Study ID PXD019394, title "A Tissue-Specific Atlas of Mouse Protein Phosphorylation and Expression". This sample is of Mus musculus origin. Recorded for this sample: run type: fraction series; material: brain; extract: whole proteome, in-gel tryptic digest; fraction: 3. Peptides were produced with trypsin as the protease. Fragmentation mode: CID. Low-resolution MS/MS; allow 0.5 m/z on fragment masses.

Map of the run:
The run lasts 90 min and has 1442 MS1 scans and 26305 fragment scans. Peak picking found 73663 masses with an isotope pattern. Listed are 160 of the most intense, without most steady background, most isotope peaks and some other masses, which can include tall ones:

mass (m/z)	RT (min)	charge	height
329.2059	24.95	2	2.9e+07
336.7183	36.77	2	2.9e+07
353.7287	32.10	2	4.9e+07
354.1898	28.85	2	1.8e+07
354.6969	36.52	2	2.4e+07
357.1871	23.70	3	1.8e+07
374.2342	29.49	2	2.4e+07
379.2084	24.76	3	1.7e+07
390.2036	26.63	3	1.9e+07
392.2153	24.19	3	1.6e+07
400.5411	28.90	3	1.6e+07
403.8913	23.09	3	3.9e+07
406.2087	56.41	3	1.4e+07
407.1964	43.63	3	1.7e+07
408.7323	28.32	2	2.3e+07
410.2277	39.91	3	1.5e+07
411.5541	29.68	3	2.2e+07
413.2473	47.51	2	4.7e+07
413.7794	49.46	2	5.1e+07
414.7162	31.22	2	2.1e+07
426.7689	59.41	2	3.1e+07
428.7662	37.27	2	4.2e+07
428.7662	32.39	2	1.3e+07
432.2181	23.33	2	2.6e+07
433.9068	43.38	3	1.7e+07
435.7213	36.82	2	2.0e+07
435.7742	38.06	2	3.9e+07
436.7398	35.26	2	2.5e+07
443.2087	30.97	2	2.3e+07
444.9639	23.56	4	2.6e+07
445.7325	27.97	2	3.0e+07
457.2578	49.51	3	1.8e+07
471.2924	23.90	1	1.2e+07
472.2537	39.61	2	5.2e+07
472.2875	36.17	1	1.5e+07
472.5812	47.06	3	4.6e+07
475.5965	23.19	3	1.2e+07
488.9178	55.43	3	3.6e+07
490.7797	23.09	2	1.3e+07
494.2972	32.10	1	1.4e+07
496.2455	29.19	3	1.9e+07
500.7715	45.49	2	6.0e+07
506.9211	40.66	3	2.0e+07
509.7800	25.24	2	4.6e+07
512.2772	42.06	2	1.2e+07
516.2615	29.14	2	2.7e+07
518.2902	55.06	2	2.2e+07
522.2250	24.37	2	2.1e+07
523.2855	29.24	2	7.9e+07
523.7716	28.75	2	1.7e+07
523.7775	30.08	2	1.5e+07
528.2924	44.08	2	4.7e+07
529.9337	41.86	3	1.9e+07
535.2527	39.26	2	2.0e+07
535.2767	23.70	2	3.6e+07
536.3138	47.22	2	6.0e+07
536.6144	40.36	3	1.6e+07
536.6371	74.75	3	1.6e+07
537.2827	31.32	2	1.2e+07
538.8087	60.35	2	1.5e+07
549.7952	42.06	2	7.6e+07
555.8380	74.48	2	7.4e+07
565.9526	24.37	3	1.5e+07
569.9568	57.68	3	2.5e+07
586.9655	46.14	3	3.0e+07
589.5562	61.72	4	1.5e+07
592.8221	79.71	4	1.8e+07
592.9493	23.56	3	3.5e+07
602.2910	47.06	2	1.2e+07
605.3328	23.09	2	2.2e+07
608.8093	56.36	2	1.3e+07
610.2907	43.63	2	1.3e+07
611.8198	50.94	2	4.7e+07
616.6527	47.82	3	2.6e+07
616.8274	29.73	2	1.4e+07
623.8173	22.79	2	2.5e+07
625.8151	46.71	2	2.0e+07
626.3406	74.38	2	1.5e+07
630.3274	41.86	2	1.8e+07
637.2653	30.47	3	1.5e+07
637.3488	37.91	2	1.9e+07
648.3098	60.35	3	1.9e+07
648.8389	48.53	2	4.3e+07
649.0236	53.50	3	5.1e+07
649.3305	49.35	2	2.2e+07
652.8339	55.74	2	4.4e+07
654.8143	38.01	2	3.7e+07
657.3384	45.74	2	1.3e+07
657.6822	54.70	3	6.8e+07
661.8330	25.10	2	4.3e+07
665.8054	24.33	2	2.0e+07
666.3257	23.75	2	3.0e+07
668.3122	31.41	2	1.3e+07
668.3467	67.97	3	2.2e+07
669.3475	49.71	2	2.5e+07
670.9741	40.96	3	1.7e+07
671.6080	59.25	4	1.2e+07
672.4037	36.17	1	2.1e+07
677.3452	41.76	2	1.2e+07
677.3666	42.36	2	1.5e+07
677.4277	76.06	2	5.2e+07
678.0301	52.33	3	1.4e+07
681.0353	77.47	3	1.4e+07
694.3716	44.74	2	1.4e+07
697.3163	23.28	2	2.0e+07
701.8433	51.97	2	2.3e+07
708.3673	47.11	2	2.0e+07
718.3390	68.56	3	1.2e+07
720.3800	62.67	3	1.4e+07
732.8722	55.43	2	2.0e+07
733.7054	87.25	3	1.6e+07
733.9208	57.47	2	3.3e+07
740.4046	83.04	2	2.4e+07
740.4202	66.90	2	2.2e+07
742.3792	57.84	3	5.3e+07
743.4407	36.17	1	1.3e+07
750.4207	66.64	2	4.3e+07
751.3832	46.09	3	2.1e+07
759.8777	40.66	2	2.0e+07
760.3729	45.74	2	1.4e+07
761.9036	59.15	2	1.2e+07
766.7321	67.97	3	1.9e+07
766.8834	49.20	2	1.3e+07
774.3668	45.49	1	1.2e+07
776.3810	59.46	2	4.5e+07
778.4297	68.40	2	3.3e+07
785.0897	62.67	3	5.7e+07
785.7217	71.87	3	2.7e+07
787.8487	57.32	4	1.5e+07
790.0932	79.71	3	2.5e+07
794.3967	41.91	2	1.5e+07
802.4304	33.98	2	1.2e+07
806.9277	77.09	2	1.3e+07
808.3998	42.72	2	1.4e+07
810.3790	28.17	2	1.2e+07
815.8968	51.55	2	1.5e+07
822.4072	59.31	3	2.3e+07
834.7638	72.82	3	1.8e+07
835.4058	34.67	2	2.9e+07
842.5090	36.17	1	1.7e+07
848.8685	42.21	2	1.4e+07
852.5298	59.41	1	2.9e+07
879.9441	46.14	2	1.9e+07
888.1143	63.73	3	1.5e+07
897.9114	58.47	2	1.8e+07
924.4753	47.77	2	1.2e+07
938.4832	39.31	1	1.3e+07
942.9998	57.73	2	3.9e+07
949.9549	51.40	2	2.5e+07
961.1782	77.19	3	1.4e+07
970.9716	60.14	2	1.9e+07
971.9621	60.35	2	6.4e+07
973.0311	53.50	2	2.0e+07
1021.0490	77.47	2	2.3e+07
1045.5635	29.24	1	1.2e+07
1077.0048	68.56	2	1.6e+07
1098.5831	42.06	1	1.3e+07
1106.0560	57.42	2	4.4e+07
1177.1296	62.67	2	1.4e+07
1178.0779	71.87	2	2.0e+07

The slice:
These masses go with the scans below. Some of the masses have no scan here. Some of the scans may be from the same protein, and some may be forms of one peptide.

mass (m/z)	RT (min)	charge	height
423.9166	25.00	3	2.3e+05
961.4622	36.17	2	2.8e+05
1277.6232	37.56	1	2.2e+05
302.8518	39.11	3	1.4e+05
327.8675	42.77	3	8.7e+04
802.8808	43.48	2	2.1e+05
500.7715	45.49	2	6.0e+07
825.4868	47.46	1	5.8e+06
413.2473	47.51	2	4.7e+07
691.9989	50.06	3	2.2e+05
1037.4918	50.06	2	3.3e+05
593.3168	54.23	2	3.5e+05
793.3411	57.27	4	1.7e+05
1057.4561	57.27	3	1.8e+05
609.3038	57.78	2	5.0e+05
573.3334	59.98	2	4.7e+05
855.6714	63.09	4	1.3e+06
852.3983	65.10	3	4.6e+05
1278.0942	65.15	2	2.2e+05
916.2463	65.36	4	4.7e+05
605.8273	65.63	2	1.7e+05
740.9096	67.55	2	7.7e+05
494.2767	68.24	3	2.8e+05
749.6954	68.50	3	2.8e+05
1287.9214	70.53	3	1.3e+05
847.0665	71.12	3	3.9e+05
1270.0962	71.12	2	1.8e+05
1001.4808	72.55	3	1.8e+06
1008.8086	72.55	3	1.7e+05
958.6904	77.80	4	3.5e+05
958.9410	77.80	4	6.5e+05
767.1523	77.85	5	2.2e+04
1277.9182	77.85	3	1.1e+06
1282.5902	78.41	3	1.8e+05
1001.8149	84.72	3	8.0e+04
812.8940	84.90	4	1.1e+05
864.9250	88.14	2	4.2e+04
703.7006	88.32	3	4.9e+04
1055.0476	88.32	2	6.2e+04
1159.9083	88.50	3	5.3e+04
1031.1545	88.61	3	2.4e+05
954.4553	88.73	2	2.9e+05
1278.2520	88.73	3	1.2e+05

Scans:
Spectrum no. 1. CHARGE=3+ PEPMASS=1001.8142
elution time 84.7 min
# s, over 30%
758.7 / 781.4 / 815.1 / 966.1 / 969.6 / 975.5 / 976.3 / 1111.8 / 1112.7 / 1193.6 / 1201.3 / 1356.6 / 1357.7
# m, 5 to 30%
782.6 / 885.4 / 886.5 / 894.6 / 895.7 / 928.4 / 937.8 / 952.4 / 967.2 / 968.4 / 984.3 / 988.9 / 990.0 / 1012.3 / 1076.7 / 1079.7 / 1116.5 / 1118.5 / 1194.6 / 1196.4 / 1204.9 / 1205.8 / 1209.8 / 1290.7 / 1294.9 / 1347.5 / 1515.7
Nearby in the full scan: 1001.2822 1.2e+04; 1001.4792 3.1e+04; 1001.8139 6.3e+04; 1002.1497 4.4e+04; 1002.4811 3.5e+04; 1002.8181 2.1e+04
Sequences that fit:
* ISVVWNDDDSSTLTIYNANIDDAGIYK picked at isotope +1 - 50%
* something else - 50%
From: Neural cell adhesion molecule 1 (Ncam1, P13595), if the peptide is right
Labelled peaks: {"b14-H2O^2": 758.7, "y7": 781.4, "y7+i": 782.6, "b15-H2O^2": 815.1, "y8": 894.6, "y10": 1079.7, "b20^2": 1111.8, "y11": 1193.6, "y11+i": 1194.6, "y22^2": 1209.8, "b24^2": 1290.7, "b25^2": 1347.5, "y12": 1356.6, "y12+i": 1357.7, "b14-H2O": 1515.7}

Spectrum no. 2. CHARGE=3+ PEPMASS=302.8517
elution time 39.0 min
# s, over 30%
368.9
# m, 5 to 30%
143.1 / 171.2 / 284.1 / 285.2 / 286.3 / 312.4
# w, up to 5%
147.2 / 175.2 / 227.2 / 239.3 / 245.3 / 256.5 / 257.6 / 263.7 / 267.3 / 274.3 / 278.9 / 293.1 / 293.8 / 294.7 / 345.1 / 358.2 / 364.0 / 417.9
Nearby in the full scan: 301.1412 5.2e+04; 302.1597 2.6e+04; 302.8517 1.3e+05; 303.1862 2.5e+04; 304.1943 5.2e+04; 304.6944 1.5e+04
Sequences that fit:
* GLLPHIEK - 95%
From: Trafficking protein particle complex 8 (Trappc8, A0A286YCX6)
Labelled peaks: {"a2": 143.1, "b2": 171.2, "y4^2": 263.7, "y5^2": 312.4, "y6^2": 368.9}

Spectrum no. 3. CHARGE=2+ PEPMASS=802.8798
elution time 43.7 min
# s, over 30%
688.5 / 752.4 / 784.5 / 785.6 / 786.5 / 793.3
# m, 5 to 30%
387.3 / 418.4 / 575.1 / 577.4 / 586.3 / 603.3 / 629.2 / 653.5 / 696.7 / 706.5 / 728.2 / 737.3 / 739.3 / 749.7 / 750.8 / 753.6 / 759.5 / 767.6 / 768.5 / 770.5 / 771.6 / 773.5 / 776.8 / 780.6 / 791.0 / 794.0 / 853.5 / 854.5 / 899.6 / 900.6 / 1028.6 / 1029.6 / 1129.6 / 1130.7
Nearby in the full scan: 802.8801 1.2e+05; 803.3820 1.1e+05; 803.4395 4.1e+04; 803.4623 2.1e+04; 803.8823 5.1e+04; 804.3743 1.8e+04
Sequences that fit:
* LSDHVTVFETSQQN - 85%
* something else - 15%
From: Trafficking protein particle complex 8 (Trappc8, A0A286YCX6)
Labelled peaks: {"y5": 577.4, "b6": 653.5, "y6": 706.5, "b7": 752.4, "b7+i": 753.6, "y7": 853.5, "y7+i": 854.5, "b8": 899.6, "b8+i": 900.6, "b9": 1028.6, "b10": 1129.6, "b10+i": 1130.7}

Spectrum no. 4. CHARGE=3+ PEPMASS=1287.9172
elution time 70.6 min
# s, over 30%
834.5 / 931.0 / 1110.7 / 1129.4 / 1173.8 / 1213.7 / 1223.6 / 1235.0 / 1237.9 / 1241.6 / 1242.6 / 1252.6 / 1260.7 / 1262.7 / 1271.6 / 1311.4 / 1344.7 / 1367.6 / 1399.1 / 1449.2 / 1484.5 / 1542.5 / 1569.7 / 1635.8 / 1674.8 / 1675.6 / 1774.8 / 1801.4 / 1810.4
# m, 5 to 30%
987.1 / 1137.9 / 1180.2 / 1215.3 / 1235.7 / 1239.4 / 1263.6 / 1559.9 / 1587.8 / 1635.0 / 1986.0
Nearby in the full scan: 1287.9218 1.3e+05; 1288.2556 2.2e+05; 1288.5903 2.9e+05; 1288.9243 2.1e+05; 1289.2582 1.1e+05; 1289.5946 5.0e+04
Sequences that fit:
* SIQYTDAGEYIC[Propionamide]TASNTIGQDSQSM[Oxidation]YLEVQYAPK - 35%
* something else - 65%
From: a variant or close relative of Neural cell adhesion molecule 1 (Ncam1, P13595), if the peptide is right
Labelled peaks: {"y7": 834.5, "y17^2": 987.1, "y9": 1110.7, "y20^2": 1137.9, "y21^2": 1173.8, "y22-H2O^2": 1215.3, "b11": 1241.6, "b11+i": 1242.6, "y23^2": 1311.4, "y11": 1344.7, "y24^2 or b25-H2O^2": 1367.6, "y25^2": 1449.2, "y27^2": 1542.5, "y13": 1559.9, "b14": 1587.8, "y29^2": 1635.0, "y14 or b15": 1674.8, "b18-NH3": 1986.0}

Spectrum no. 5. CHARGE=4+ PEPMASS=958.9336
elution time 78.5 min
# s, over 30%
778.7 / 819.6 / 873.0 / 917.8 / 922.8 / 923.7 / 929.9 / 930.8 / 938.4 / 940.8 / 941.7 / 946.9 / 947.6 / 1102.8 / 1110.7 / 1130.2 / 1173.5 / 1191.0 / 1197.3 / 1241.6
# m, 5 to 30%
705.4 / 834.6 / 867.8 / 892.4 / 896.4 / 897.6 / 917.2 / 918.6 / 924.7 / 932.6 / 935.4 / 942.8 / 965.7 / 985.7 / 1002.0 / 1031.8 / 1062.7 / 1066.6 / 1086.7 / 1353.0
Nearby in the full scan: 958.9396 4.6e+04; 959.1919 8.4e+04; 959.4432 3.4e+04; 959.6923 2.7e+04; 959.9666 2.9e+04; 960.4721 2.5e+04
Sequences that fit:
* SIQYTDAGEYIC[Carbamidomethyl]TASNTIGQ[Deamidated]DSQSMYLEVQYAPK - 25%
* SIQYTDAGEYIC[Carbamidomethyl]TASNTIGQDSQSMYLEVQYAPK picked at isotope +1 - 20%
* SIQYTDAGEYIC[Carbamidomethyl]TASNTIGQDSQ[Deamidated]SMYLEVQYAPK - 20%
* SIQYTDAGEYIC[Carbamidomethyl]TASN[Deamidated]TIGQDSQSMYLEVQYAPK - 10%
* something else - 25%
From: a variant or close relative of Neural cell adhesion molecule 1 (Ncam1, P13595), if the peptide is right
Labelled peaks for the first candidate: {"y6": 705.4, "y7": 834.6, "b17^2": 938.4, "y8": 947.6, "b9": 965.7, "y9": 1110.7, "y10 or b11": 1241.6}

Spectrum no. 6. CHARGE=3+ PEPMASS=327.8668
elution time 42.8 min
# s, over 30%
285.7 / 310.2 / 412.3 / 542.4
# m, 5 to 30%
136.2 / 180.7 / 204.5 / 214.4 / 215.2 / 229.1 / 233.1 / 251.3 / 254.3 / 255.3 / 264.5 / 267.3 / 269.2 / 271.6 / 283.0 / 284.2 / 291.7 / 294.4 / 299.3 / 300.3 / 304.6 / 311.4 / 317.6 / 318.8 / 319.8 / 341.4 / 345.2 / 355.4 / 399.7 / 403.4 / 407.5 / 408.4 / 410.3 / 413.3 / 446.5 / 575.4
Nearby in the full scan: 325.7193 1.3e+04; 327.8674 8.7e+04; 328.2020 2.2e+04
Sequences that fit:
* RIAAYLFK - 90%
From: Clathrin heavy chain 1 (Cltc, Q68FD5)
Labelled peaks: {"imm. Y": 136.2, "y4^2": 285.7, "y2": 294.4, "b3": 341.4, "b6^2": 345.2, "y3": 407.5, "b4": 412.3, "b5": 575.4}

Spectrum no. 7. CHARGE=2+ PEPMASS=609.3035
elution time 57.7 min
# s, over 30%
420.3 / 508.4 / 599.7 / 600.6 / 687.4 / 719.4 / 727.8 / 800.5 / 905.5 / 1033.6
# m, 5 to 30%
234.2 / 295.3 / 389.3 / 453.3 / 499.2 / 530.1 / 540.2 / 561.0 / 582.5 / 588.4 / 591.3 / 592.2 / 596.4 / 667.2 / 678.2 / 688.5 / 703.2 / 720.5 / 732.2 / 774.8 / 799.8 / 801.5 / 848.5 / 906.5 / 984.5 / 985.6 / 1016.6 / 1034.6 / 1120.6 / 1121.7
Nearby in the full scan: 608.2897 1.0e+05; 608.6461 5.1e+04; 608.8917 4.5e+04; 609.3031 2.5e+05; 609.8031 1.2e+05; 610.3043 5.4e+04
Sequences that fit:
* PSQGEISVGESK - 99%
From: Neural cell adhesion molecule 1 (Ncam1, P13595)
Labelled peaks: {"y2": 234.2, "y4": 420.3, "y9^2": 453.3, "b5": 499.2, "y10-H2O^2": 508.4, "y11^2": 561.0, "y6-H2O": 588.4, "precursor-H2O^2": 600.6, "y7": 719.4, "y7+i": 720.5, "y8": 848.5, "y9": 905.5, "y9+i": 906.5, "b10": 984.5, "b10+i": 985.6, "y10-NH3": 1016.6, "y10": 1033.6, "y10+i": 1034.6, "y11": 1120.6, "y11+i": 1121.7}

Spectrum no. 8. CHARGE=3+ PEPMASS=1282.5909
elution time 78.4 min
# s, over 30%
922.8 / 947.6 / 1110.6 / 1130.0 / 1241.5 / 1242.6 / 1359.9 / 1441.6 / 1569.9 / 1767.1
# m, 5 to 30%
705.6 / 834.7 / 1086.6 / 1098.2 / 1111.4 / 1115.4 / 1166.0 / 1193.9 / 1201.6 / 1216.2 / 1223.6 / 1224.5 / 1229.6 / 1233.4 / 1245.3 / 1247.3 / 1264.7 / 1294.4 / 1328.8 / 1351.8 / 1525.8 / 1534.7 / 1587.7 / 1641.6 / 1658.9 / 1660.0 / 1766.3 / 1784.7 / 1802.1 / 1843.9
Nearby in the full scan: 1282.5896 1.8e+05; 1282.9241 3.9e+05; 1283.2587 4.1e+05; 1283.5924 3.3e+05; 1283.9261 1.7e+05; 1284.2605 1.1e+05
Sequences that fit:
* SIQYTDAGEYIC[Propionamide]TASNTIGQDSQSMYLEVQYAPK - 35%
* something else - 65%
From: a variant or close relative of Neural cell adhesion molecule 1 (Ncam1, P13595), if the peptide is right
Labelled peaks: {"y16^2": 922.8, "y8": 947.6, "y19^2": 1086.6, "y9": 1110.6, "y20^2": 1130.0, "y21^2": 1166.0, "y22^2": 1216.2, "b11-H2O or y10-H2O": 1223.6, "b11-NH3 or y10-NH3": 1224.5, "b11 or y10": 1241.5, "y11": 1328.8, "y24^2": 1359.9, "y25^2": 1441.6, "y28^2": 1569.9, "b14": 1587.7, "y14": 1658.9, "y14+i": 1660.0, "b31^2": 1766.3, "b32^2": 1802.1, "y16": 1843.9}

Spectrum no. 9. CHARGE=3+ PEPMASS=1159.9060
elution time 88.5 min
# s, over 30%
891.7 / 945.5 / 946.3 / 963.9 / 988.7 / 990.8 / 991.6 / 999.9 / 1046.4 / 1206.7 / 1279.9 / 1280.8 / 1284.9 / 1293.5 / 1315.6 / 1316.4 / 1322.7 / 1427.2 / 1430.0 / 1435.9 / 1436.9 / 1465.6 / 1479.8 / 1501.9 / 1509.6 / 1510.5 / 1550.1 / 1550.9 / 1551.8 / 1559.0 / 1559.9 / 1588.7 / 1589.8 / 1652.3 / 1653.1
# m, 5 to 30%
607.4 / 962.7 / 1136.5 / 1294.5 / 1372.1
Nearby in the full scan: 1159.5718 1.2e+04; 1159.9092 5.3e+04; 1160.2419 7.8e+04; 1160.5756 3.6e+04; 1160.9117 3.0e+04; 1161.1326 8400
Sequences that fit:
* GFTGSVADLAFAHLNSPQ[Deamidated]LAC[Carbamidomethyl]LDEAGNLFVWR - 55%
* GFTGSVADLAFAHLN[Deamidated]SPQLAC[Carbamidomethyl]LDEAGNLFVWR - 30%
From: Enhancer of mRNA-decapping protein 4 (Edc4, Q3UJB9)
Labelled peaks for the first candidate: {"y4": 607.4, "y7": 891.7, "y16^2": 945.5, "y8": 962.7, "b20^2": 999.9, "y18^2": 1046.4, "b22^2": 1136.5, "y10": 1206.7, "y23^2": 1315.6, "b26^2": 1322.7, "y24^2": 1372.1, "y25^2": 1430.0, "y26^2": 1465.6, "y12": 1479.8, "b15": 1501.9, "b29^2": 1509.6, "y13": 1550.9, "y13+i": 1551.8, "b16": 1588.7, "b16+i": 1589.8, "b31^2": 1652.3}

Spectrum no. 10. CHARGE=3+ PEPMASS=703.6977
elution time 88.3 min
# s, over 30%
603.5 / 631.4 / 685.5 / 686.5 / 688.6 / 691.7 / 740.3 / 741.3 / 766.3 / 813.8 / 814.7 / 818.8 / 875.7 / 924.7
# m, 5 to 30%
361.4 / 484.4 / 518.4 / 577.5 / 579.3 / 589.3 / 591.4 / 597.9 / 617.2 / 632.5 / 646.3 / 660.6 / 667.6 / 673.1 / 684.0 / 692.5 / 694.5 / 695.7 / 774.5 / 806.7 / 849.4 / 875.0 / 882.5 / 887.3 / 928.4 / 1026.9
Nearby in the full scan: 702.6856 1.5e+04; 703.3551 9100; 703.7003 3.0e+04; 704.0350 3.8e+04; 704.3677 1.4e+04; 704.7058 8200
Sequences that fit:
* ADILAFPSSGFTDLAEIVSR - 90%
From: Patatin-like phospholipase domain-containing protein 6 (Pnpla6, Q3TRM4)
Labelled peaks: {"y3": 361.4, "b5": 484.4, "y5": 603.5, "b6": 631.4, "b6+i": 632.5, "y13^2": 691.7, "y14^2": 740.3, "y15^2": 813.8, "b16^2": 818.8, "y16^2": 849.4, "b17^2": 875.0, "b18^2": 924.7}

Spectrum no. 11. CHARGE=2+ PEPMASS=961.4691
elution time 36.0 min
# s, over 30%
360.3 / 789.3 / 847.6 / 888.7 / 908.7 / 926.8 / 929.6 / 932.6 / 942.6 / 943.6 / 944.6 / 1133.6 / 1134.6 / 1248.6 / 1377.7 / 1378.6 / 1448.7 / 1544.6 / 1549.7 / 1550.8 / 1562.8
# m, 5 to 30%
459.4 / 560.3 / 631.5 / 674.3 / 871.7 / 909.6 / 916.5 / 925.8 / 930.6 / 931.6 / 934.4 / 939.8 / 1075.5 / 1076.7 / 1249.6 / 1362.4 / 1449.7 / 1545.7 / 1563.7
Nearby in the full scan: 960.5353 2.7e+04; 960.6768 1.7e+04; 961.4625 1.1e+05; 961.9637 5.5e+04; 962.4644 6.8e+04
Sequences that fit:
* C[Propionamide]VVTAEDGTQSEATVNVK - 70%
* something else - 30%
From: Neural cell adhesion molecule 1 (Ncam1, P13595), if the peptide is right
Labelled peaks: {"y3": 360.3, "y4": 459.4, "y5": 560.3, "y6": 631.5, "b6": 674.3, "b7": 789.3, "y8": 847.6, "b10": 1075.5, "y10": 1076.7, "y11": 1133.6, "y11+i": 1134.6, "y12": 1248.6, "y12+i": 1249.6, "y13": 1377.7, "y13+i": 1378.6, "y14": 1448.7, "y14+i": 1449.7, "y15": 1549.7, "y15+i": 1550.8, "b15": 1562.8, "b15+i": 1563.7}

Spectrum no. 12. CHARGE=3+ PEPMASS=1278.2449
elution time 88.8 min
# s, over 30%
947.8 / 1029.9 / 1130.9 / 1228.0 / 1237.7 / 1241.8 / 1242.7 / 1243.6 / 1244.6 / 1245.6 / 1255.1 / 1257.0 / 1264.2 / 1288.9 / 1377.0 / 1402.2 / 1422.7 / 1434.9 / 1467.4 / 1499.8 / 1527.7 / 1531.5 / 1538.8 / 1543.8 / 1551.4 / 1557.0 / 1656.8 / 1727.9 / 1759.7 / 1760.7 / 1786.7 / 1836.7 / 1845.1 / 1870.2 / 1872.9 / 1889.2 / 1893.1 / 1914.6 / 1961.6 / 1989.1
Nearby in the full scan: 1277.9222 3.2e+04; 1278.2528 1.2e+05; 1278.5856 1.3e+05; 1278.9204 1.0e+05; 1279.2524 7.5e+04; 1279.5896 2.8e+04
Sequences that fit:
* SIQYTDAGEYIC[Carbamidomethyl]TASNTIGQDSQSMYLEVQ[Deamidated]YAPK - 20%
* SIQYTDAGEYIC[Carbamidomethyl]TASNTIGQ[Deamidated]DSQSMYLEVQYAPK - 15%
* SIQYTDAGEYIC[Carbamidomethyl]TASN[Deamidated]TIGQDSQSMYLEVQYAPK - 10%
* SIQYTDAGEYIC[Carbamidomethyl]TASNTIGQDSQ[Deamidated]SMYLEVQYAPK - 5%
* something else - 50%
From: a variant or close relative of Neural cell adhesion molecule 1 (Ncam1, P13595), if the peptide is right
Labelled peaks for the first candidate: {"y18^2": 1029.9, "y20^2": 1130.9, "b11": 1241.8, "y25^2": 1434.9, "y27^2": 1527.7, "b31^2": 1759.7, "b18": 1989.1}

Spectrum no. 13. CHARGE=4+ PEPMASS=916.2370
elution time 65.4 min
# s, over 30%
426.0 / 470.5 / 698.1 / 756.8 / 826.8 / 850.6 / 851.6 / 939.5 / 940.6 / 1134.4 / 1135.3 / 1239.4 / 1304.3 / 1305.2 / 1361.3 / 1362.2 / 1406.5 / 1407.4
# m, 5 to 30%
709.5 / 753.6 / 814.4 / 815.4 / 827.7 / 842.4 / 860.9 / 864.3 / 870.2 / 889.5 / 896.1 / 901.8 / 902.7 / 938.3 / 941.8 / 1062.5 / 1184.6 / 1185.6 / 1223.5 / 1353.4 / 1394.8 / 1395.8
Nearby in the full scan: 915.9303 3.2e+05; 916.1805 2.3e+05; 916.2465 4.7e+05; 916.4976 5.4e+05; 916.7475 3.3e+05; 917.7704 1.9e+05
Sequences that fit:
* ETSGRPLDSIGAPLPGPAGDPVKPTSLEAPPAPLLSR picked at isotope +1 - 20%
* ETSGR[Deamidated]PLDSIGAPLPGPAGDPVKPTSLEAPPAPLLSR - 10%
* something else - 70%
From: Patatin-like phospholipase domain-containing protein 6 (Pnpla6, Q3TRM4), if the peptide is right
Labelled peaks for the first candidate: {"y8^2": 426.0, "b14^2": 698.1, "y7": 753.6, "y23^3": 756.8, "y25^3": 826.8, "y8": 850.6, "y8+i": 851.6, "b29^3": 938.3, "y23^2": 1134.4, "b12": 1184.6, "b12+i": 1185.6, "y25^2": 1239.4, "b14": 1394.8, "b14+i": 1395.8, "b29^2": 1406.5}

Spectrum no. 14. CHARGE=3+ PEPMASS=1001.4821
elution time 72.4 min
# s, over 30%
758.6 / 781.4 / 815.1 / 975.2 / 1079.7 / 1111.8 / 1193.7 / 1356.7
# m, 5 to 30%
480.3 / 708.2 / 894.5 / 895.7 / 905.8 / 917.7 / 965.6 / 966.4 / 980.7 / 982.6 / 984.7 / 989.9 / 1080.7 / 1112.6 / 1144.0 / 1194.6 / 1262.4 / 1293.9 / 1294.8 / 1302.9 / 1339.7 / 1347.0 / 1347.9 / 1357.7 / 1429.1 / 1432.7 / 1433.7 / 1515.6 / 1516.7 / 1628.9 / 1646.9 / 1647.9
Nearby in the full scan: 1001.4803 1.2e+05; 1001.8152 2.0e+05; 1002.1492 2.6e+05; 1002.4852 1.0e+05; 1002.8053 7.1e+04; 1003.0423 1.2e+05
Sequences that fit:
* ISVVWNDDDSSTLTIYNANIDDAGIYK - 90%
From: Neural cell adhesion molecule 1 (Ncam1, P13595)
Labelled peaks: {"y4": 480.3, "b13-H2O^2": 708.2, "b14-H2O^2": 758.6, "y7": 781.4, "b15-H2O^2": 815.1, "y8": 894.5, "y8+i": 895.7, "b16^2": 905.8, "y10": 1079.7, "y10+i": 1080.7, "b20^2": 1111.8, "y11": 1193.7, "y11+i": 1194.6, "b23^2": 1262.4, "y23-H2O^2": 1293.9, "y23^2": 1302.9, "y12-NH3": 1339.7, "b25^2": 1347.0, "y12": 1356.7, "y12+i": 1357.7, "b26^2": 1429.1, "b13": 1432.7, "b13+i": 1433.7, "b15-H2O": 1628.9, "b15": 1646.9, "b15+i": 1647.9}

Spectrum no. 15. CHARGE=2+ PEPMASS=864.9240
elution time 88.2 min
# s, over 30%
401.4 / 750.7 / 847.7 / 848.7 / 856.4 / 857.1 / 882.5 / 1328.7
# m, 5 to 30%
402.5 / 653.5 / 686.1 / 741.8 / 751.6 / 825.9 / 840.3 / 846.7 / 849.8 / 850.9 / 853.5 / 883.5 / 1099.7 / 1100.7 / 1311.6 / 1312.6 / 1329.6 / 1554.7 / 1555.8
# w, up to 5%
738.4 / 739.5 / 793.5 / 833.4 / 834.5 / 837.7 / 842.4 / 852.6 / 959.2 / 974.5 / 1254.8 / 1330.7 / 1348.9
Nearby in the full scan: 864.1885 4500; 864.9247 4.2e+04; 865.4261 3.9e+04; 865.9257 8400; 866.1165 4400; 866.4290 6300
Sequences that fit: no confident match

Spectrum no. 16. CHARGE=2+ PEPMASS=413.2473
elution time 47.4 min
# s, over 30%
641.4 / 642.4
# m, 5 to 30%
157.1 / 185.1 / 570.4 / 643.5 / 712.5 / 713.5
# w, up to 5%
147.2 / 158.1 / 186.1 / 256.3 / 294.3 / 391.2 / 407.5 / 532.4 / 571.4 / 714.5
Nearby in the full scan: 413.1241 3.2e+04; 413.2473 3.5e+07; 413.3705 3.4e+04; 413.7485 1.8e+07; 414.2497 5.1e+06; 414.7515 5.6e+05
Relative to scan 6, this peptide measures about 156.10 Da lighter. Shared peaks include scan 6's y2. Moved by the same mass: that scan's b3 to 185.1 (b2 here), b4 to 256.3 (b3 here).
Sequences that fit:
* IAAYLFK - 99%
From: Clathrin heavy chain 1 (Cltc, Q68FD5)
Labelled peaks: {"y1": 147.2, "a2": 157.1, "b2": 185.1, "b3": 256.3, "y2": 294.3, "b5": 532.4, "y4": 570.4, "y4+i": 571.4, "y5": 641.4, "y5+i": 642.4, "y6": 712.5, "y6+i": 713.5}

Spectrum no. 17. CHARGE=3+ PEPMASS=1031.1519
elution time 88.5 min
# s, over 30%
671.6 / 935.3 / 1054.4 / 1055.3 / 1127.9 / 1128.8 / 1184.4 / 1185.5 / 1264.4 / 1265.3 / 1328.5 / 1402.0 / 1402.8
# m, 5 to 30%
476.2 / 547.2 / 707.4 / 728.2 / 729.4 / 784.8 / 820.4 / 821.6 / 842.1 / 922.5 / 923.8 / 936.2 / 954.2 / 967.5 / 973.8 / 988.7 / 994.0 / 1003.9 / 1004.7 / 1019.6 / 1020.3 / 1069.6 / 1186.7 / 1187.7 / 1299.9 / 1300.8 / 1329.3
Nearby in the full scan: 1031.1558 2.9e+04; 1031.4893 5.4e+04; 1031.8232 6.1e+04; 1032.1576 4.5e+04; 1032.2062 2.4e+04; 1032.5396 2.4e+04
Sequences that fit:
* EC[Carbamidomethyl]FGAC[Carbamidomethyl]LFTC[Carbamidomethyl]YDLLRPDVVLETAWR - 99%
From: Clathrin heavy chain 1 (Cltc, Q68FD5)
Labelled peaks: {"b4-H2O": 476.2, "b5-H2O": 547.2, "y11^2": 671.6, "b6-H2O": 707.4, "y12^2": 728.2, "y13^2": 784.8, "b7-H2O": 820.4, "y14^2": 842.1, "y15^2": 923.8, "y23^3": 935.3, "b15^2": 954.2, "b8-H2O": 967.5, "y8": 973.8, "y16^2": 1003.9, "y17^2": 1054.4, "y18^2": 1127.9, "y19^2": 1184.4, "y10": 1185.5, "y10+i": 1186.7, "y20^2": 1264.4, "y21^2": 1299.9, "y22^2": 1328.5, "y23^2": 1402.0}

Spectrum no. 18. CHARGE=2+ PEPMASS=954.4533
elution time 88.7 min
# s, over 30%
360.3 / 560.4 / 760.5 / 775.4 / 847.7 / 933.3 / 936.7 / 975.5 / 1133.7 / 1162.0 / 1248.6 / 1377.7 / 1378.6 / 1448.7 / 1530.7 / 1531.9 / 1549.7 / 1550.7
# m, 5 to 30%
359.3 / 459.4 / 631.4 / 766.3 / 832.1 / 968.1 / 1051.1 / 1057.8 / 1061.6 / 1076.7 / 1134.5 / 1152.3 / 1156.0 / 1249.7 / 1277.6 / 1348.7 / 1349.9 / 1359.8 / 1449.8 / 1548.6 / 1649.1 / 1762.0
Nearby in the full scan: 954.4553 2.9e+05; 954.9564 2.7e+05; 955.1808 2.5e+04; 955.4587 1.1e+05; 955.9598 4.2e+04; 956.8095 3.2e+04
Sequences that fit:
* C[Carbamidomethyl]VVTAEDGTQSEATVNVK - 99%
From: Neural cell adhesion molecule 1 (Ncam1, P13595)
Labelled peaks: {"b3": 359.3, "y3": 360.3, "y4": 459.4, "y5": 560.4, "y6": 631.4, "y7": 760.5, "b7": 775.4, "y8": 847.7, "y9": 975.5, "b10": 1061.6, "y10": 1076.7, "y11": 1133.7, "y11+i": 1134.5, "y12": 1248.6, "y12+i": 1249.7, "b12": 1277.6, "b13": 1348.7, "y13-H2O": 1359.8, "y13": 1377.7, "y13+i": 1378.6, "y14": 1448.7, "y14+i": 1449.8, "b15-H2O": 1530.7, "y15": 1549.7, "y15+i": 1550.7, "y16": 1649.1, "b17": 1762.0}

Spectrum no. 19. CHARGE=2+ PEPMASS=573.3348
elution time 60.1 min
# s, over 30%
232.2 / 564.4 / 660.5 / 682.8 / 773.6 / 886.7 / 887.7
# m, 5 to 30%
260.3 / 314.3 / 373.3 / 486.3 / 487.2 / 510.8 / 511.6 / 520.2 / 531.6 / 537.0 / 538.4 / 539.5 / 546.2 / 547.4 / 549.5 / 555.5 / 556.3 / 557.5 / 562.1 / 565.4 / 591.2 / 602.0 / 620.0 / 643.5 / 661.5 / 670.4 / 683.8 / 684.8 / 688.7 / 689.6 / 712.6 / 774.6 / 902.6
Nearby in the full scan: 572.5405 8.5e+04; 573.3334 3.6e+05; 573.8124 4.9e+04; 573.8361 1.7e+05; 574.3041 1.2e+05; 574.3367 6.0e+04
Sequences that fit:
* C[Carbamidomethyl]VLLSAEILK - 98%
From: Trafficking protein particle complex 8 (Trappc8, A0A286YCX6)
Labelled peaks: {"a2": 232.2, "y2 or b2": 260.3, "b3 or y3": 373.3, "b4": 486.3, "y5-H2O or b5-H2O": 555.5, "precursor-H2O^2": 564.4, "y6-NH3": 643.5, "y6": 660.5, "y6+i": 661.5, "y7": 773.6, "y7+i": 774.6, "y8": 886.7, "y8+i": 887.7}

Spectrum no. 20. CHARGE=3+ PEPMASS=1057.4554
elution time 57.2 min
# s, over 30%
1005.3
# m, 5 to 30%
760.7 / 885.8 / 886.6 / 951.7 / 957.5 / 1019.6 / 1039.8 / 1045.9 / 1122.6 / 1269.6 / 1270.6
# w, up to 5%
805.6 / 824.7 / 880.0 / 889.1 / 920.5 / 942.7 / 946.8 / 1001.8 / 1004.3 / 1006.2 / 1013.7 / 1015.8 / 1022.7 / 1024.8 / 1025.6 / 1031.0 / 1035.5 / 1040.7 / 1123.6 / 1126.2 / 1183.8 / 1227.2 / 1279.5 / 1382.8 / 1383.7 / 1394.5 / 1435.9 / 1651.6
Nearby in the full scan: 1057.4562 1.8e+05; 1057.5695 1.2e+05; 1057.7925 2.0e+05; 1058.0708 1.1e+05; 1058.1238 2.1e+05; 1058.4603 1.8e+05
Sequences that fit:
* DGEPIENEEEDDEKHIFSDDSSELTIR, carrying a sodium ion in place of a proton (+21.982 Da) at an undetermined site - 90%
From: Neural cell adhesion molecule 1 (Ncam1, P13595)
Labelled peaks: {"y13^2": 760.7, "y7": 805.6, "y14^2": 824.7, "y15^2": 889.1, "y8": 920.5, "b16^2": 951.7, "y24^3": 957.5, "y26^3": 1019.6, "y10": 1122.6, "y10+i": 1123.6, "b19^2": 1126.2, "b21^2": 1227.2, "y11": 1269.6, "b11": 1279.5, "y12": 1382.8, "y12+i": 1383.7, "b12": 1394.5, "b14": 1651.6}

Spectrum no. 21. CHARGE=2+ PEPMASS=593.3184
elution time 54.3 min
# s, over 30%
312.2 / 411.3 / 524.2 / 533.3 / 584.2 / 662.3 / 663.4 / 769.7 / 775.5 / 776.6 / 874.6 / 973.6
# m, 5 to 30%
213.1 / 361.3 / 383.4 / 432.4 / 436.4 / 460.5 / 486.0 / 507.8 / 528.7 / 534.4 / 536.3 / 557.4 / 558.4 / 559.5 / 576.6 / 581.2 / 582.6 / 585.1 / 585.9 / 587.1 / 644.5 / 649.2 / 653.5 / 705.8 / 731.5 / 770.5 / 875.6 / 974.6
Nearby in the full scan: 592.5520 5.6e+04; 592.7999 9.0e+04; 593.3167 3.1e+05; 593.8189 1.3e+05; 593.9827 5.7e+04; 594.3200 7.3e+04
Sequences that fit:
* PDVVLETAWR - 99%
From: Clathrin heavy chain 1 (Cltc, Q68FD5)
Labelled peaks: {"b2": 213.1, "b3": 312.2, "y2": 361.3, "a4": 383.4, "b4": 411.3, "y3": 432.4, "b5": 524.2, "y4": 533.3, "y4+i": 534.4, "precursor-H2O^2": 584.2, "b6": 653.5, "y5": 662.3, "y5+i": 663.4, "y6": 775.5, "y6+i": 776.6, "y7": 874.6, "y7+i": 875.6, "y8": 973.6, "y8+i": 974.6}

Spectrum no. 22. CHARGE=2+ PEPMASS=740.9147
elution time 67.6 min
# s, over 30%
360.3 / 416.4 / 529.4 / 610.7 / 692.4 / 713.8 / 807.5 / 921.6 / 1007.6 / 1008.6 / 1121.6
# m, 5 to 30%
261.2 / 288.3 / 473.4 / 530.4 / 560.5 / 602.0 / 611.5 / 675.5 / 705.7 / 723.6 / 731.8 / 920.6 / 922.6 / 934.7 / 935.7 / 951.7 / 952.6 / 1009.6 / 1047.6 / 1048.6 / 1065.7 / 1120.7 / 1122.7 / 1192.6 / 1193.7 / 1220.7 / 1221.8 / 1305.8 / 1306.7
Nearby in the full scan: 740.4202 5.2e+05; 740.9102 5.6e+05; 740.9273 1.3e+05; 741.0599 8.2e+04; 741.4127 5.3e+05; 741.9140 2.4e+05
Sequences that fit:
* FIVLSNN[Deamidated]YLQIR - 80%
* FIVLSN[Deamidated]NYLQIR - 20%
From: Neural cell adhesion molecule 1 (Ncam1, P13595)
Labelled peaks for the first candidate: {"b2": 261.2, "y2": 288.3, "b3": 360.3, "y3": 416.4, "b4": 473.4, "y4": 529.4, "y4+i": 530.4, "b5": 560.5, "y10-H2O^2": 602.0, "y5-NH3": 675.5, "y5": 692.4, "precursor-H2O^2": 731.8, "y6": 807.5, "y7": 921.6, "y7+i": 922.6, "b8": 952.6, "y8": 1008.6, "y8+i": 1009.6, "b9-H2O": 1047.6, "b9": 1065.7, "y9": 1121.6, "y9+i": 1122.7, "b10": 1193.7, "y10": 1220.7, "y10+i": 1221.8, "b11": 1306.7}

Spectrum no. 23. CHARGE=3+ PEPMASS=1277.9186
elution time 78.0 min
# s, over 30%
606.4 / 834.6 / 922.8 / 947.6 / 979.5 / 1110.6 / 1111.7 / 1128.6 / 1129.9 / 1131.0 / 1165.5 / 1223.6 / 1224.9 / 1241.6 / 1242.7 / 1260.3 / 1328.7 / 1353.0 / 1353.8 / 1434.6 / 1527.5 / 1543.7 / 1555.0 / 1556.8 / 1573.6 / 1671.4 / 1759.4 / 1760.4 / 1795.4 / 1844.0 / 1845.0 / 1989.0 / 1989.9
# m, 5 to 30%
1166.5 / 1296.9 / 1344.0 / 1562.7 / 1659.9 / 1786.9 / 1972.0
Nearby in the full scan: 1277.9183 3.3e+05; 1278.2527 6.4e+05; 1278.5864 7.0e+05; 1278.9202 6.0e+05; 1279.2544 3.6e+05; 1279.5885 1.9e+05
Sequences that fit:
* SIQYTDAGEYIC[Carbamidomethyl]TASNTIGQDSQSMYLEVQYAPK - 90%
From: a variant or close relative of Neural cell adhesion molecule 1 (Ncam1, P13595)
Labelled peaks: {"y5": 606.4, "y7": 834.6, "y8": 947.6, "y9": 1110.6, "y9+i": 1111.7, "b10": 1128.6, "y20^2": 1129.9, "y21^2": 1165.5, "b11-H2O or y10-H2O": 1223.6, "b11 or y10": 1241.6, "y11": 1328.7, "y24-H2O^2": 1344.0, "y24^2": 1353.0, "y27^2": 1527.5, "y13": 1543.7, "y28^2": 1562.7, "b31^2": 1759.4, "y15": 1786.9, "y16": 1844.0, "y16+i": 1845.0, "b18": 1989.0, "b18+i": 1989.9}

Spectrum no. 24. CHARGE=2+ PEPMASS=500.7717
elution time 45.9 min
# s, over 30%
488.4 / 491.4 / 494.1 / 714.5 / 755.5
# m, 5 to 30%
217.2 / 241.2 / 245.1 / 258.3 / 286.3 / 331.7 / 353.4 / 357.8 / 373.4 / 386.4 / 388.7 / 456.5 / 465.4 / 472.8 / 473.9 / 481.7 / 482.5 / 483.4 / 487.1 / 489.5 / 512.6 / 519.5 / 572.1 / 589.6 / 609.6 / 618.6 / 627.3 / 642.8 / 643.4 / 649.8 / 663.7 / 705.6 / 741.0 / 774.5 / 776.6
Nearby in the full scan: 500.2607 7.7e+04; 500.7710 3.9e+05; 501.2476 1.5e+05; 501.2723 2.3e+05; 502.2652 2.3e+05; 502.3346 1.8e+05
Sequences that fit:
* FPLAVVEEP - 65%
* something else - 35%
From: Trafficking protein particle complex 8 (Trappc8, A0A286YCX6), if the peptide is right
Labelled peaks: {"a2": 217.2, "y2 or b2": 245.1, "precursor-H2O^2": 491.4, "y5": 572.1, "b6": 627.3, "y6": 643.4}

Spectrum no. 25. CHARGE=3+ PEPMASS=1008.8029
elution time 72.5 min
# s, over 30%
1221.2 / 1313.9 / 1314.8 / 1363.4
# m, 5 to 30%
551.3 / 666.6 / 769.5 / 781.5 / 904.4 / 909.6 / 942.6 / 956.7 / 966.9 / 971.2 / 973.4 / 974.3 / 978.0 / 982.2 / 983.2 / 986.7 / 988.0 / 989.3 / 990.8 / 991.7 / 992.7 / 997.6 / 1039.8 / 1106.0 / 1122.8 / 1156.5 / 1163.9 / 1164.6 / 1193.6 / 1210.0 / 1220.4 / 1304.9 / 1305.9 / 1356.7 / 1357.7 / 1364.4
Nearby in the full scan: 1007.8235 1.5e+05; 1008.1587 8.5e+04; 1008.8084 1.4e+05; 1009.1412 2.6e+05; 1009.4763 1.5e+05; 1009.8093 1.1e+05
Sequences that fit:
* ISVVWNDDDSSTLTIYNANIDDAGIYK with a sodium ion in place of a proton (+21.982 Da) (unlocalised) - 40%
* something else - 60%
From: Neural cell adhesion molecule 1 (Ncam1, P13595), if the peptide is right
Labelled peaks: {"y5": 551.3, "b14-H2O^2": 769.5, "y7": 781.5, "b17^2": 973.4, "y20^2": 1106.0, "b20^2": 1122.8, "y21^2": 1163.9, "y11": 1193.6, "y22^2": 1220.4, "y23^2": 1313.9, "y12": 1356.7, "y12+i": 1357.7, "y24^2": 1363.4}

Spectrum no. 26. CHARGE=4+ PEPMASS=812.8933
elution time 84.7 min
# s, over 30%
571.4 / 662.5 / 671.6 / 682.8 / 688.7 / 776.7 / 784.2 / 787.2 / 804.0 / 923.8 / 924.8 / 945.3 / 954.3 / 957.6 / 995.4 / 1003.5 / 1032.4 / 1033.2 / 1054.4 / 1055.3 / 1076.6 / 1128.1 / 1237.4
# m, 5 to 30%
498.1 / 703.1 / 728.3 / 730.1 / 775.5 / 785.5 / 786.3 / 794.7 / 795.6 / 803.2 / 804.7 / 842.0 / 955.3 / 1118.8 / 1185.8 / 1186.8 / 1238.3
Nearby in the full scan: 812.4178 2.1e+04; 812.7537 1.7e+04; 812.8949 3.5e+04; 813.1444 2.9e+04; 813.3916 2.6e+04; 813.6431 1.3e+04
Sequences that fit:
* REC[Carbamidomethyl]FGAC[Carbamidomethyl]LFTC[Carbamidomethyl]YDLLRPDVVLETAWR picked at isotope +1 - 25%
* R[Deamidated]EC[Carbamidomethyl]FGAC[Carbamidomethyl]LFTC[Carbamidomethyl]YDLLRPDVVLETAWR - 15%
* something else - 60%
From: Clathrin heavy chain 1 (Cltc, Q68FD5), if the peptide is right
Labelled peaks for the first candidate: {"b8^2": 498.1, "b9^2": 571.4, "y5": 662.5, "y11^2": 671.6, "b16^3": 688.7, "y17^3 or b6-H2O": 703.1, "y12^2": 728.3, "y6": 775.5, "y14^2": 842.0, "y15^2": 923.8, "b15^2": 954.3, "y16^2": 1003.5, "b16^2": 1032.4, "y17^2": 1054.4, "y18-H2O^2": 1118.8, "y18^2": 1128.1, "y10": 1185.8, "b20^2": 1237.4}

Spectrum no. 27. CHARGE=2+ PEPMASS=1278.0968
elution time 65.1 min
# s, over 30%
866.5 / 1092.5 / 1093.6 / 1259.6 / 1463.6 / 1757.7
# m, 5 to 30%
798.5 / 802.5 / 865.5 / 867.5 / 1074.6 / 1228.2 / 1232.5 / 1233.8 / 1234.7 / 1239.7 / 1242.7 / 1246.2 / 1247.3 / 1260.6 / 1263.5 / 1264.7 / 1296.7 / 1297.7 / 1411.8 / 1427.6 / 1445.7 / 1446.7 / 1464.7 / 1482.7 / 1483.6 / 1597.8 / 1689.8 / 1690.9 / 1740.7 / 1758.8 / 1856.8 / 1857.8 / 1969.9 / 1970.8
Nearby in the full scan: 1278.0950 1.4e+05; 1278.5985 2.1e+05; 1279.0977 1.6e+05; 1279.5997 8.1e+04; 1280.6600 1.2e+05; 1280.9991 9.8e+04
Sequences that fit:
* LGQSVTLVC[Carbamidomethyl]DADGFPEPTM[Oxidation]SWTK - 90%
From: Neural cell adhesion molecule 1 (Ncam1, P13595)
Labelled peaks: {"b8": 798.5, "y7": 866.5, "y7+i": 867.5, "y9-H2O": 1074.6, "y9": 1092.5, "y9+i": 1093.6, "y10": 1239.7, "b12-NH3": 1242.7, "b12": 1259.6, "b12+i": 1260.6, "y11": 1296.7, "y11+i": 1297.7, "y12": 1411.8, "b14-H2O": 1445.7, "b14": 1463.6, "y13": 1482.7, "y13+i": 1483.6, "y14": 1597.8, "b16": 1689.8, "b16+i": 1690.9, "y15-NH3": 1740.7, "y15": 1757.7, "y15+i": 1758.8, "y16": 1856.8, "y16+i": 1857.8, "y17": 1969.9, "y17+i": 1970.8}

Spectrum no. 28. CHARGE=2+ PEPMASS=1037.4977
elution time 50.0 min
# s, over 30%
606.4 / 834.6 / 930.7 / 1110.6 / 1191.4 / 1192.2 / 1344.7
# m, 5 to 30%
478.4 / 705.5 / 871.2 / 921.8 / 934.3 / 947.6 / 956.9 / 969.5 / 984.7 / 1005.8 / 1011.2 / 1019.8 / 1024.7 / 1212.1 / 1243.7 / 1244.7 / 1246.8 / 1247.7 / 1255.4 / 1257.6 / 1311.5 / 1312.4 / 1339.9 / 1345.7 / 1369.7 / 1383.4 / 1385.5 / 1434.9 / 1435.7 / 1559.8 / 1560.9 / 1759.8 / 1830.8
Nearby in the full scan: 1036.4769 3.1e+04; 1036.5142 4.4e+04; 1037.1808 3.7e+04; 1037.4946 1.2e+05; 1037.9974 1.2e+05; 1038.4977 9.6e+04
Compared with scan 23, this peptide measures about 1757.75 Da lighter. Shared peaks include that scan's y5, y7, y8 and y9.
Sequences that fit:
* TIGQDSQSM[Oxidation]YLEVQYAPK - 99%
From: a variant or close relative of Neural cell adhesion molecule 1 (Ncam1, P13595)
Labelled peaks: {"y4": 478.4, "y5": 606.4, "y6": 705.5, "y7": 834.6, "y16^2": 930.7, "y8": 947.6, "y9": 1110.6, "y10": 1257.6, "y11": 1344.7, "y11+i": 1345.7, "b12": 1369.7, "y13": 1559.8, "y13+i": 1560.9, "b15": 1759.8, "b16": 1830.8}

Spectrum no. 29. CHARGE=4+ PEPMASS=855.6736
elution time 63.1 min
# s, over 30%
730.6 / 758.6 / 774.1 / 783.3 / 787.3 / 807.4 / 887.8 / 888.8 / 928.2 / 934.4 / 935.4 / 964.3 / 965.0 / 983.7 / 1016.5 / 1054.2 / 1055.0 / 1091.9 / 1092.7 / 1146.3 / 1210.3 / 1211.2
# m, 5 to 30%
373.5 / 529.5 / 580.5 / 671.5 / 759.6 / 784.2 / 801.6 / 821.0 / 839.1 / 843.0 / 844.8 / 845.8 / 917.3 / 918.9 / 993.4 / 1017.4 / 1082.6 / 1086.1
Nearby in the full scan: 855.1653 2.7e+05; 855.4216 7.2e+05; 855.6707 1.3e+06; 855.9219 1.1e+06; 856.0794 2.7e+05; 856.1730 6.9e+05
Sequences that fit:
* HTEVLPAEEENDSLGTESSHGAGALESAAGVLIK picked at isotope +1 - 55%
* HTEVLPAEEEN[Deamidated]DSLGTESSHGAGALESAAGVLIK - 25%
* something else - 20%
From: Enhancer of mRNA-decapping protein 4 (Edc4, Q3UJB9), if the peptide is right
Labelled peaks for the first candidate: {"y3": 373.5, "y5": 529.5, "b5": 580.5, "y7": 671.5, "y8": 758.6, "y8+i": 759.6, "b14^2 or b23^3": 783.3, "b24^3": 807.4, "b25^3": 844.8, "y9 or b26^3": 887.8, "y20-H2O^2": 918.9, "y20^2": 928.2, "b29^3": 964.3, "b31^3": 1016.5, "b32^3": 1054.2, "b33^3": 1091.9, "b22^2": 1146.3, "b24^2": 1210.3}

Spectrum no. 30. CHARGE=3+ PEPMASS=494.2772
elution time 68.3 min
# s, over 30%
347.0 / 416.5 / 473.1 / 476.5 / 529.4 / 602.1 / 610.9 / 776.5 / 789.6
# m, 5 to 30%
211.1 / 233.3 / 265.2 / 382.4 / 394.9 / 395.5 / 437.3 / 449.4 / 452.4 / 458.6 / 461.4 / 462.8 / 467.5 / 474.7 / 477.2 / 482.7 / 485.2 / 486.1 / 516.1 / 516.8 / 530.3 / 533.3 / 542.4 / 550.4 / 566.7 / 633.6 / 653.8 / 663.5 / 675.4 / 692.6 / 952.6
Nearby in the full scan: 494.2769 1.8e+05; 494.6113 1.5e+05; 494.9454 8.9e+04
Sequences that fit:
* FIVLSN[Deamidated]NYLQIR - 75%
* FIVLSNN[Deamidated]YLQIR - 25%
From: Neural cell adhesion molecule 1 (Ncam1, P13595)
Labelled peaks for the first candidate: {"a2": 233.3, "y4^2": 265.2, "y5^2": 347.0, "b7^2": 395.5, "y3": 416.5, "y7^2": 461.4, "y4": 529.4, "y4+i": 530.3, "b9^2": 533.3, "b5-H2O": 542.4, "y10-H2O^2": 602.1, "y10^2": 610.9, "b11^2": 653.8, "b6": 675.4, "y5": 692.6, "b7": 789.6, "b8": 952.6}

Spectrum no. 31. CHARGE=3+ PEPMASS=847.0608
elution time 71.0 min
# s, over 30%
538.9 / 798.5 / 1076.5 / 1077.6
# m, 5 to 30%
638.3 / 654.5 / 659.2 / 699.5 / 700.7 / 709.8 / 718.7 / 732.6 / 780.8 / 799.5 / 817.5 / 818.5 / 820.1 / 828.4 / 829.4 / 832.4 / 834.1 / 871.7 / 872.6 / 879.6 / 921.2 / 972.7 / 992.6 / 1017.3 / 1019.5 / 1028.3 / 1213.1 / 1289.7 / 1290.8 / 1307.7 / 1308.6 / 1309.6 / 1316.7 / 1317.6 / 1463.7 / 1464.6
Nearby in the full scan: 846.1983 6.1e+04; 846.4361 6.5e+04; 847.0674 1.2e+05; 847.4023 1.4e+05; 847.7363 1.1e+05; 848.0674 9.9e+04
Compared with scan 27, the neutral mass is about 16.02 Da lighter. The peaks in common include that scan's b8 and b14. Shifted by that mass: that scan's y9 to 1076.5.
Sequences that fit:
* LGQSVTLVC[Carbamidomethyl]DADGFPEPTMSWTK - 90%
From: Neural cell adhesion molecule 1 (Ncam1, P13595)
Labelled peaks: {"y9^2": 538.9, "b13^2": 659.2, "b7": 699.5, "b14^2": 732.6, "b15^2": 780.8, "b8": 798.5, "b8+i": 799.5, "y7-H2O": 832.4, "y15^2": 871.7, "y16^2": 921.2, "y18^2": 1028.3, "y9": 1076.5, "b13": 1316.7, "b13+i": 1317.6, "b14": 1463.7, "b14+i": 1464.6}

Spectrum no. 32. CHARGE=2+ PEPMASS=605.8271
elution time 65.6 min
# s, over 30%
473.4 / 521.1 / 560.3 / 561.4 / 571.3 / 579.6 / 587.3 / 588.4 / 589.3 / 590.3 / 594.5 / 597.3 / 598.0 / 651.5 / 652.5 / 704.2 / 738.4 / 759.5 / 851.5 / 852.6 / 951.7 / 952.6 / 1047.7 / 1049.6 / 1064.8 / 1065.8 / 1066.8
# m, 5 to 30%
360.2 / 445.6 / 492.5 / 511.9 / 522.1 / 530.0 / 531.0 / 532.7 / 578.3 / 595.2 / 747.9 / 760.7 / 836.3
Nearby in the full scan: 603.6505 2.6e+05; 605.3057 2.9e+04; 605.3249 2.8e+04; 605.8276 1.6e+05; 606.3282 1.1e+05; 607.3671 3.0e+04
Sequences that fit:
* FIVLSNNYLQ - 99%
From: Neural cell adhesion molecule 1 (Ncam1, P13595)
Labelled peaks: {"b3": 360.2, "a4": 445.6, "b4": 473.4, "b5": 560.3, "precursor-H2O^2": 597.3, "y5": 651.5, "y6": 738.4, "y7": 851.5, "y7+i": 852.6, "b8": 951.7, "b9": 1064.8}

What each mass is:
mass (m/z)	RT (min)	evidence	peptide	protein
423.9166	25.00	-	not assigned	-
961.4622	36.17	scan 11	C[Propionamide]VVTAEDGTQSEATVNVK (uncertain)	Ncam1, if the peptide is right
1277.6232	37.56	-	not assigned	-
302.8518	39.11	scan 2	GLLPHIEK	Trappc8
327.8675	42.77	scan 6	RIAAYLFK	Cltc
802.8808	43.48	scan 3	LSDHVTVFETSQQN	Trappc8
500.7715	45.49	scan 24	FPLAVVEEP (uncertain)	Trappc8, if the peptide is right
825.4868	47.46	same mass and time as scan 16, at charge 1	IAAYLFK	Cltc
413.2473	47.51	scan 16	IAAYLFK	Cltc
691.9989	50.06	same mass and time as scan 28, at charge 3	TIGQDSQSM[Oxidation]YLEVQYAPK	a variant or close relative of Ncam1
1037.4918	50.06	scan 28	TIGQDSQSM[Oxidation]YLEVQYAPK	a variant or close relative of Ncam1
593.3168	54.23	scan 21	PDVVLETAWR	Cltc
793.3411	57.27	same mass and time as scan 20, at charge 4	DGEPIENEEEDDEKHIFSDDSSELTIR plus a sodium ion in place of a proton (+21.982 Da), site not determined	Ncam1
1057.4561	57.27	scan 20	DGEPIENEEEDDEKHIFSDDSSELTIR plus a sodium ion in place of a proton (+21.982 Da), site not determined	Ncam1
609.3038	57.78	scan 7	PSQGEISVGESK	Ncam1
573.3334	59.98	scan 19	C[Carbamidomethyl]VLLSAEILK	Trappc8
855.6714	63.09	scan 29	HTEVLPAEEENDSLGTESSHGAGALESAAGVLIK picked at isotope +1 (uncertain)	Edc4, if the peptide is right
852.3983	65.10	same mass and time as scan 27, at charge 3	LGQSVTLVC[Carbamidomethyl]DADGFPEPTM[Oxidation]SWTK	Ncam1
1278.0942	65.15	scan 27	LGQSVTLVC[Carbamidomethyl]DADGFPEPTM[Oxidation]SWTK	Ncam1
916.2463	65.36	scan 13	ETSGRPLDSIGAPLPGPAGDPVKPTSLEAPPAPLLSR picked at isotope +1 (only a guess)	Pnpla6, if the peptide is right
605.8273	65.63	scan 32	FIVLSNNYLQ	Ncam1
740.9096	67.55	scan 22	FIVLSNN[Deamidated]YLQIR (site uncertain)	Ncam1
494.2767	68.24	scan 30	FIVLSN[Deamidated]NYLQIR (site uncertain)	Ncam1
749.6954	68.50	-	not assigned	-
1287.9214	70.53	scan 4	SIQYTDAGEYIC[Propionamide]TASNTIGQDSQSM[Oxidation]YLEVQYAPK (only a guess)	a variant or close relative of Ncam1, if the peptide is right
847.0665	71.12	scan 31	LGQSVTLVC[Carbamidomethyl]DADGFPEPTMSWTK	Ncam1
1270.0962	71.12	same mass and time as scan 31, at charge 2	LGQSVTLVC[Carbamidomethyl]DADGFPEPTMSWTK	Ncam1
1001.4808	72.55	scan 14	ISVVWNDDDSSTLTIYNANIDDAGIYK	Ncam1
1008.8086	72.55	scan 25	ISVVWNDDDSSTLTIYNANIDDAGIYK with a sodium ion in place of a proton (+21.982 Da) (unlocalised) (only a guess)	Ncam1, if the peptide is right
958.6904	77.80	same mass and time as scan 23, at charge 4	SIQYTDAGEYIC[Carbamidomethyl]TASNTIGQDSQSMYLEVQYAPK	a variant or close relative of Ncam1
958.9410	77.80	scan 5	SIQYTDAGEYIC[Carbamidomethyl]TASNTIGQ[Deamidated]DSQSMYLEVQYAPK (only a guess)	a variant or close relative of Ncam1, if the peptide is right
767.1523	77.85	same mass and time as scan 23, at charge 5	SIQYTDAGEYIC[Carbamidomethyl]TASNTIGQDSQSMYLEVQYAPK	a variant or close relative of Ncam1
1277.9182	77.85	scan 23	SIQYTDAGEYIC[Carbamidomethyl]TASNTIGQDSQSMYLEVQYAPK	a variant or close relative of Ncam1
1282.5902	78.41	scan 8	SIQYTDAGEYIC[Propionamide]TASNTIGQDSQSMYLEVQYAPK (only a guess)	a variant or close relative of Ncam1, if the peptide is right
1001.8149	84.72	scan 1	ISVVWNDDDSSTLTIYNANIDDAGIYK picked at isotope +1 (uncertain)	Ncam1, if the peptide is right
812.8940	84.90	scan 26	REC[Carbamidomethyl]FGAC[Carbamidomethyl]LFTC[Carbamidomethyl]YDLLRPDVVLETAWR picked at isotope +1 (only a guess)	Cltc, if the peptide is right
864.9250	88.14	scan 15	not assigned	-
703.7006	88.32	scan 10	ADILAFPSSGFTDLAEIVSR	Pnpla6
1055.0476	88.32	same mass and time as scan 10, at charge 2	ADILAFPSSGFTDLAEIVSR	Pnpla6
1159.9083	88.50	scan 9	GFTGSVADLAFAHLNSPQ[Deamidated]LAC[Carbamidomethyl]LDEAGNLFVWR (site uncertain)	Edc4
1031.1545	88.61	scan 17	EC[Carbamidomethyl]FGAC[Carbamidomethyl]LFTC[Carbamidomethyl]YDLLRPDVVLETAWR	Cltc
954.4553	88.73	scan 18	C[Carbamidomethyl]VVTAEDGTQSEATVNVK	Ncam1
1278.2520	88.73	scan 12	SIQYTDAGEYIC[Carbamidomethyl]TASNTIGQDSQSMYLEVQ[Deamidated]YAPK (only a guess)	a variant or close relative of Ncam1, if the peptide is right

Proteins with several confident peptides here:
- Scans 2, 3 and 19: 3 peptides of Trafficking protein particle complex 8 (Trappc8, A0A286YCX6). These scans cover residues 359-366, 505-514 and 1413-1426 of its 1437 residues. Scan 24 may belong here too.
- Scans 6, 16, 17 and 21: 4 peptides of Clathrin heavy chain 1 (Cltc, Q68FD5). These scans cover residues 1509-1516 and 1564-1588 of its 1675 residues. Scan 26 may belong here too.
- Scans 7, 14, 18, 20, 22, 23, 27, 28, 30, 31 and 32: 9 peptides of Neural cell adhesion molecule 1 (Ncam1, P13595) or of its close relatives. Scans 1, 4, 5, 8, 11, 12 and 25 may belong here too.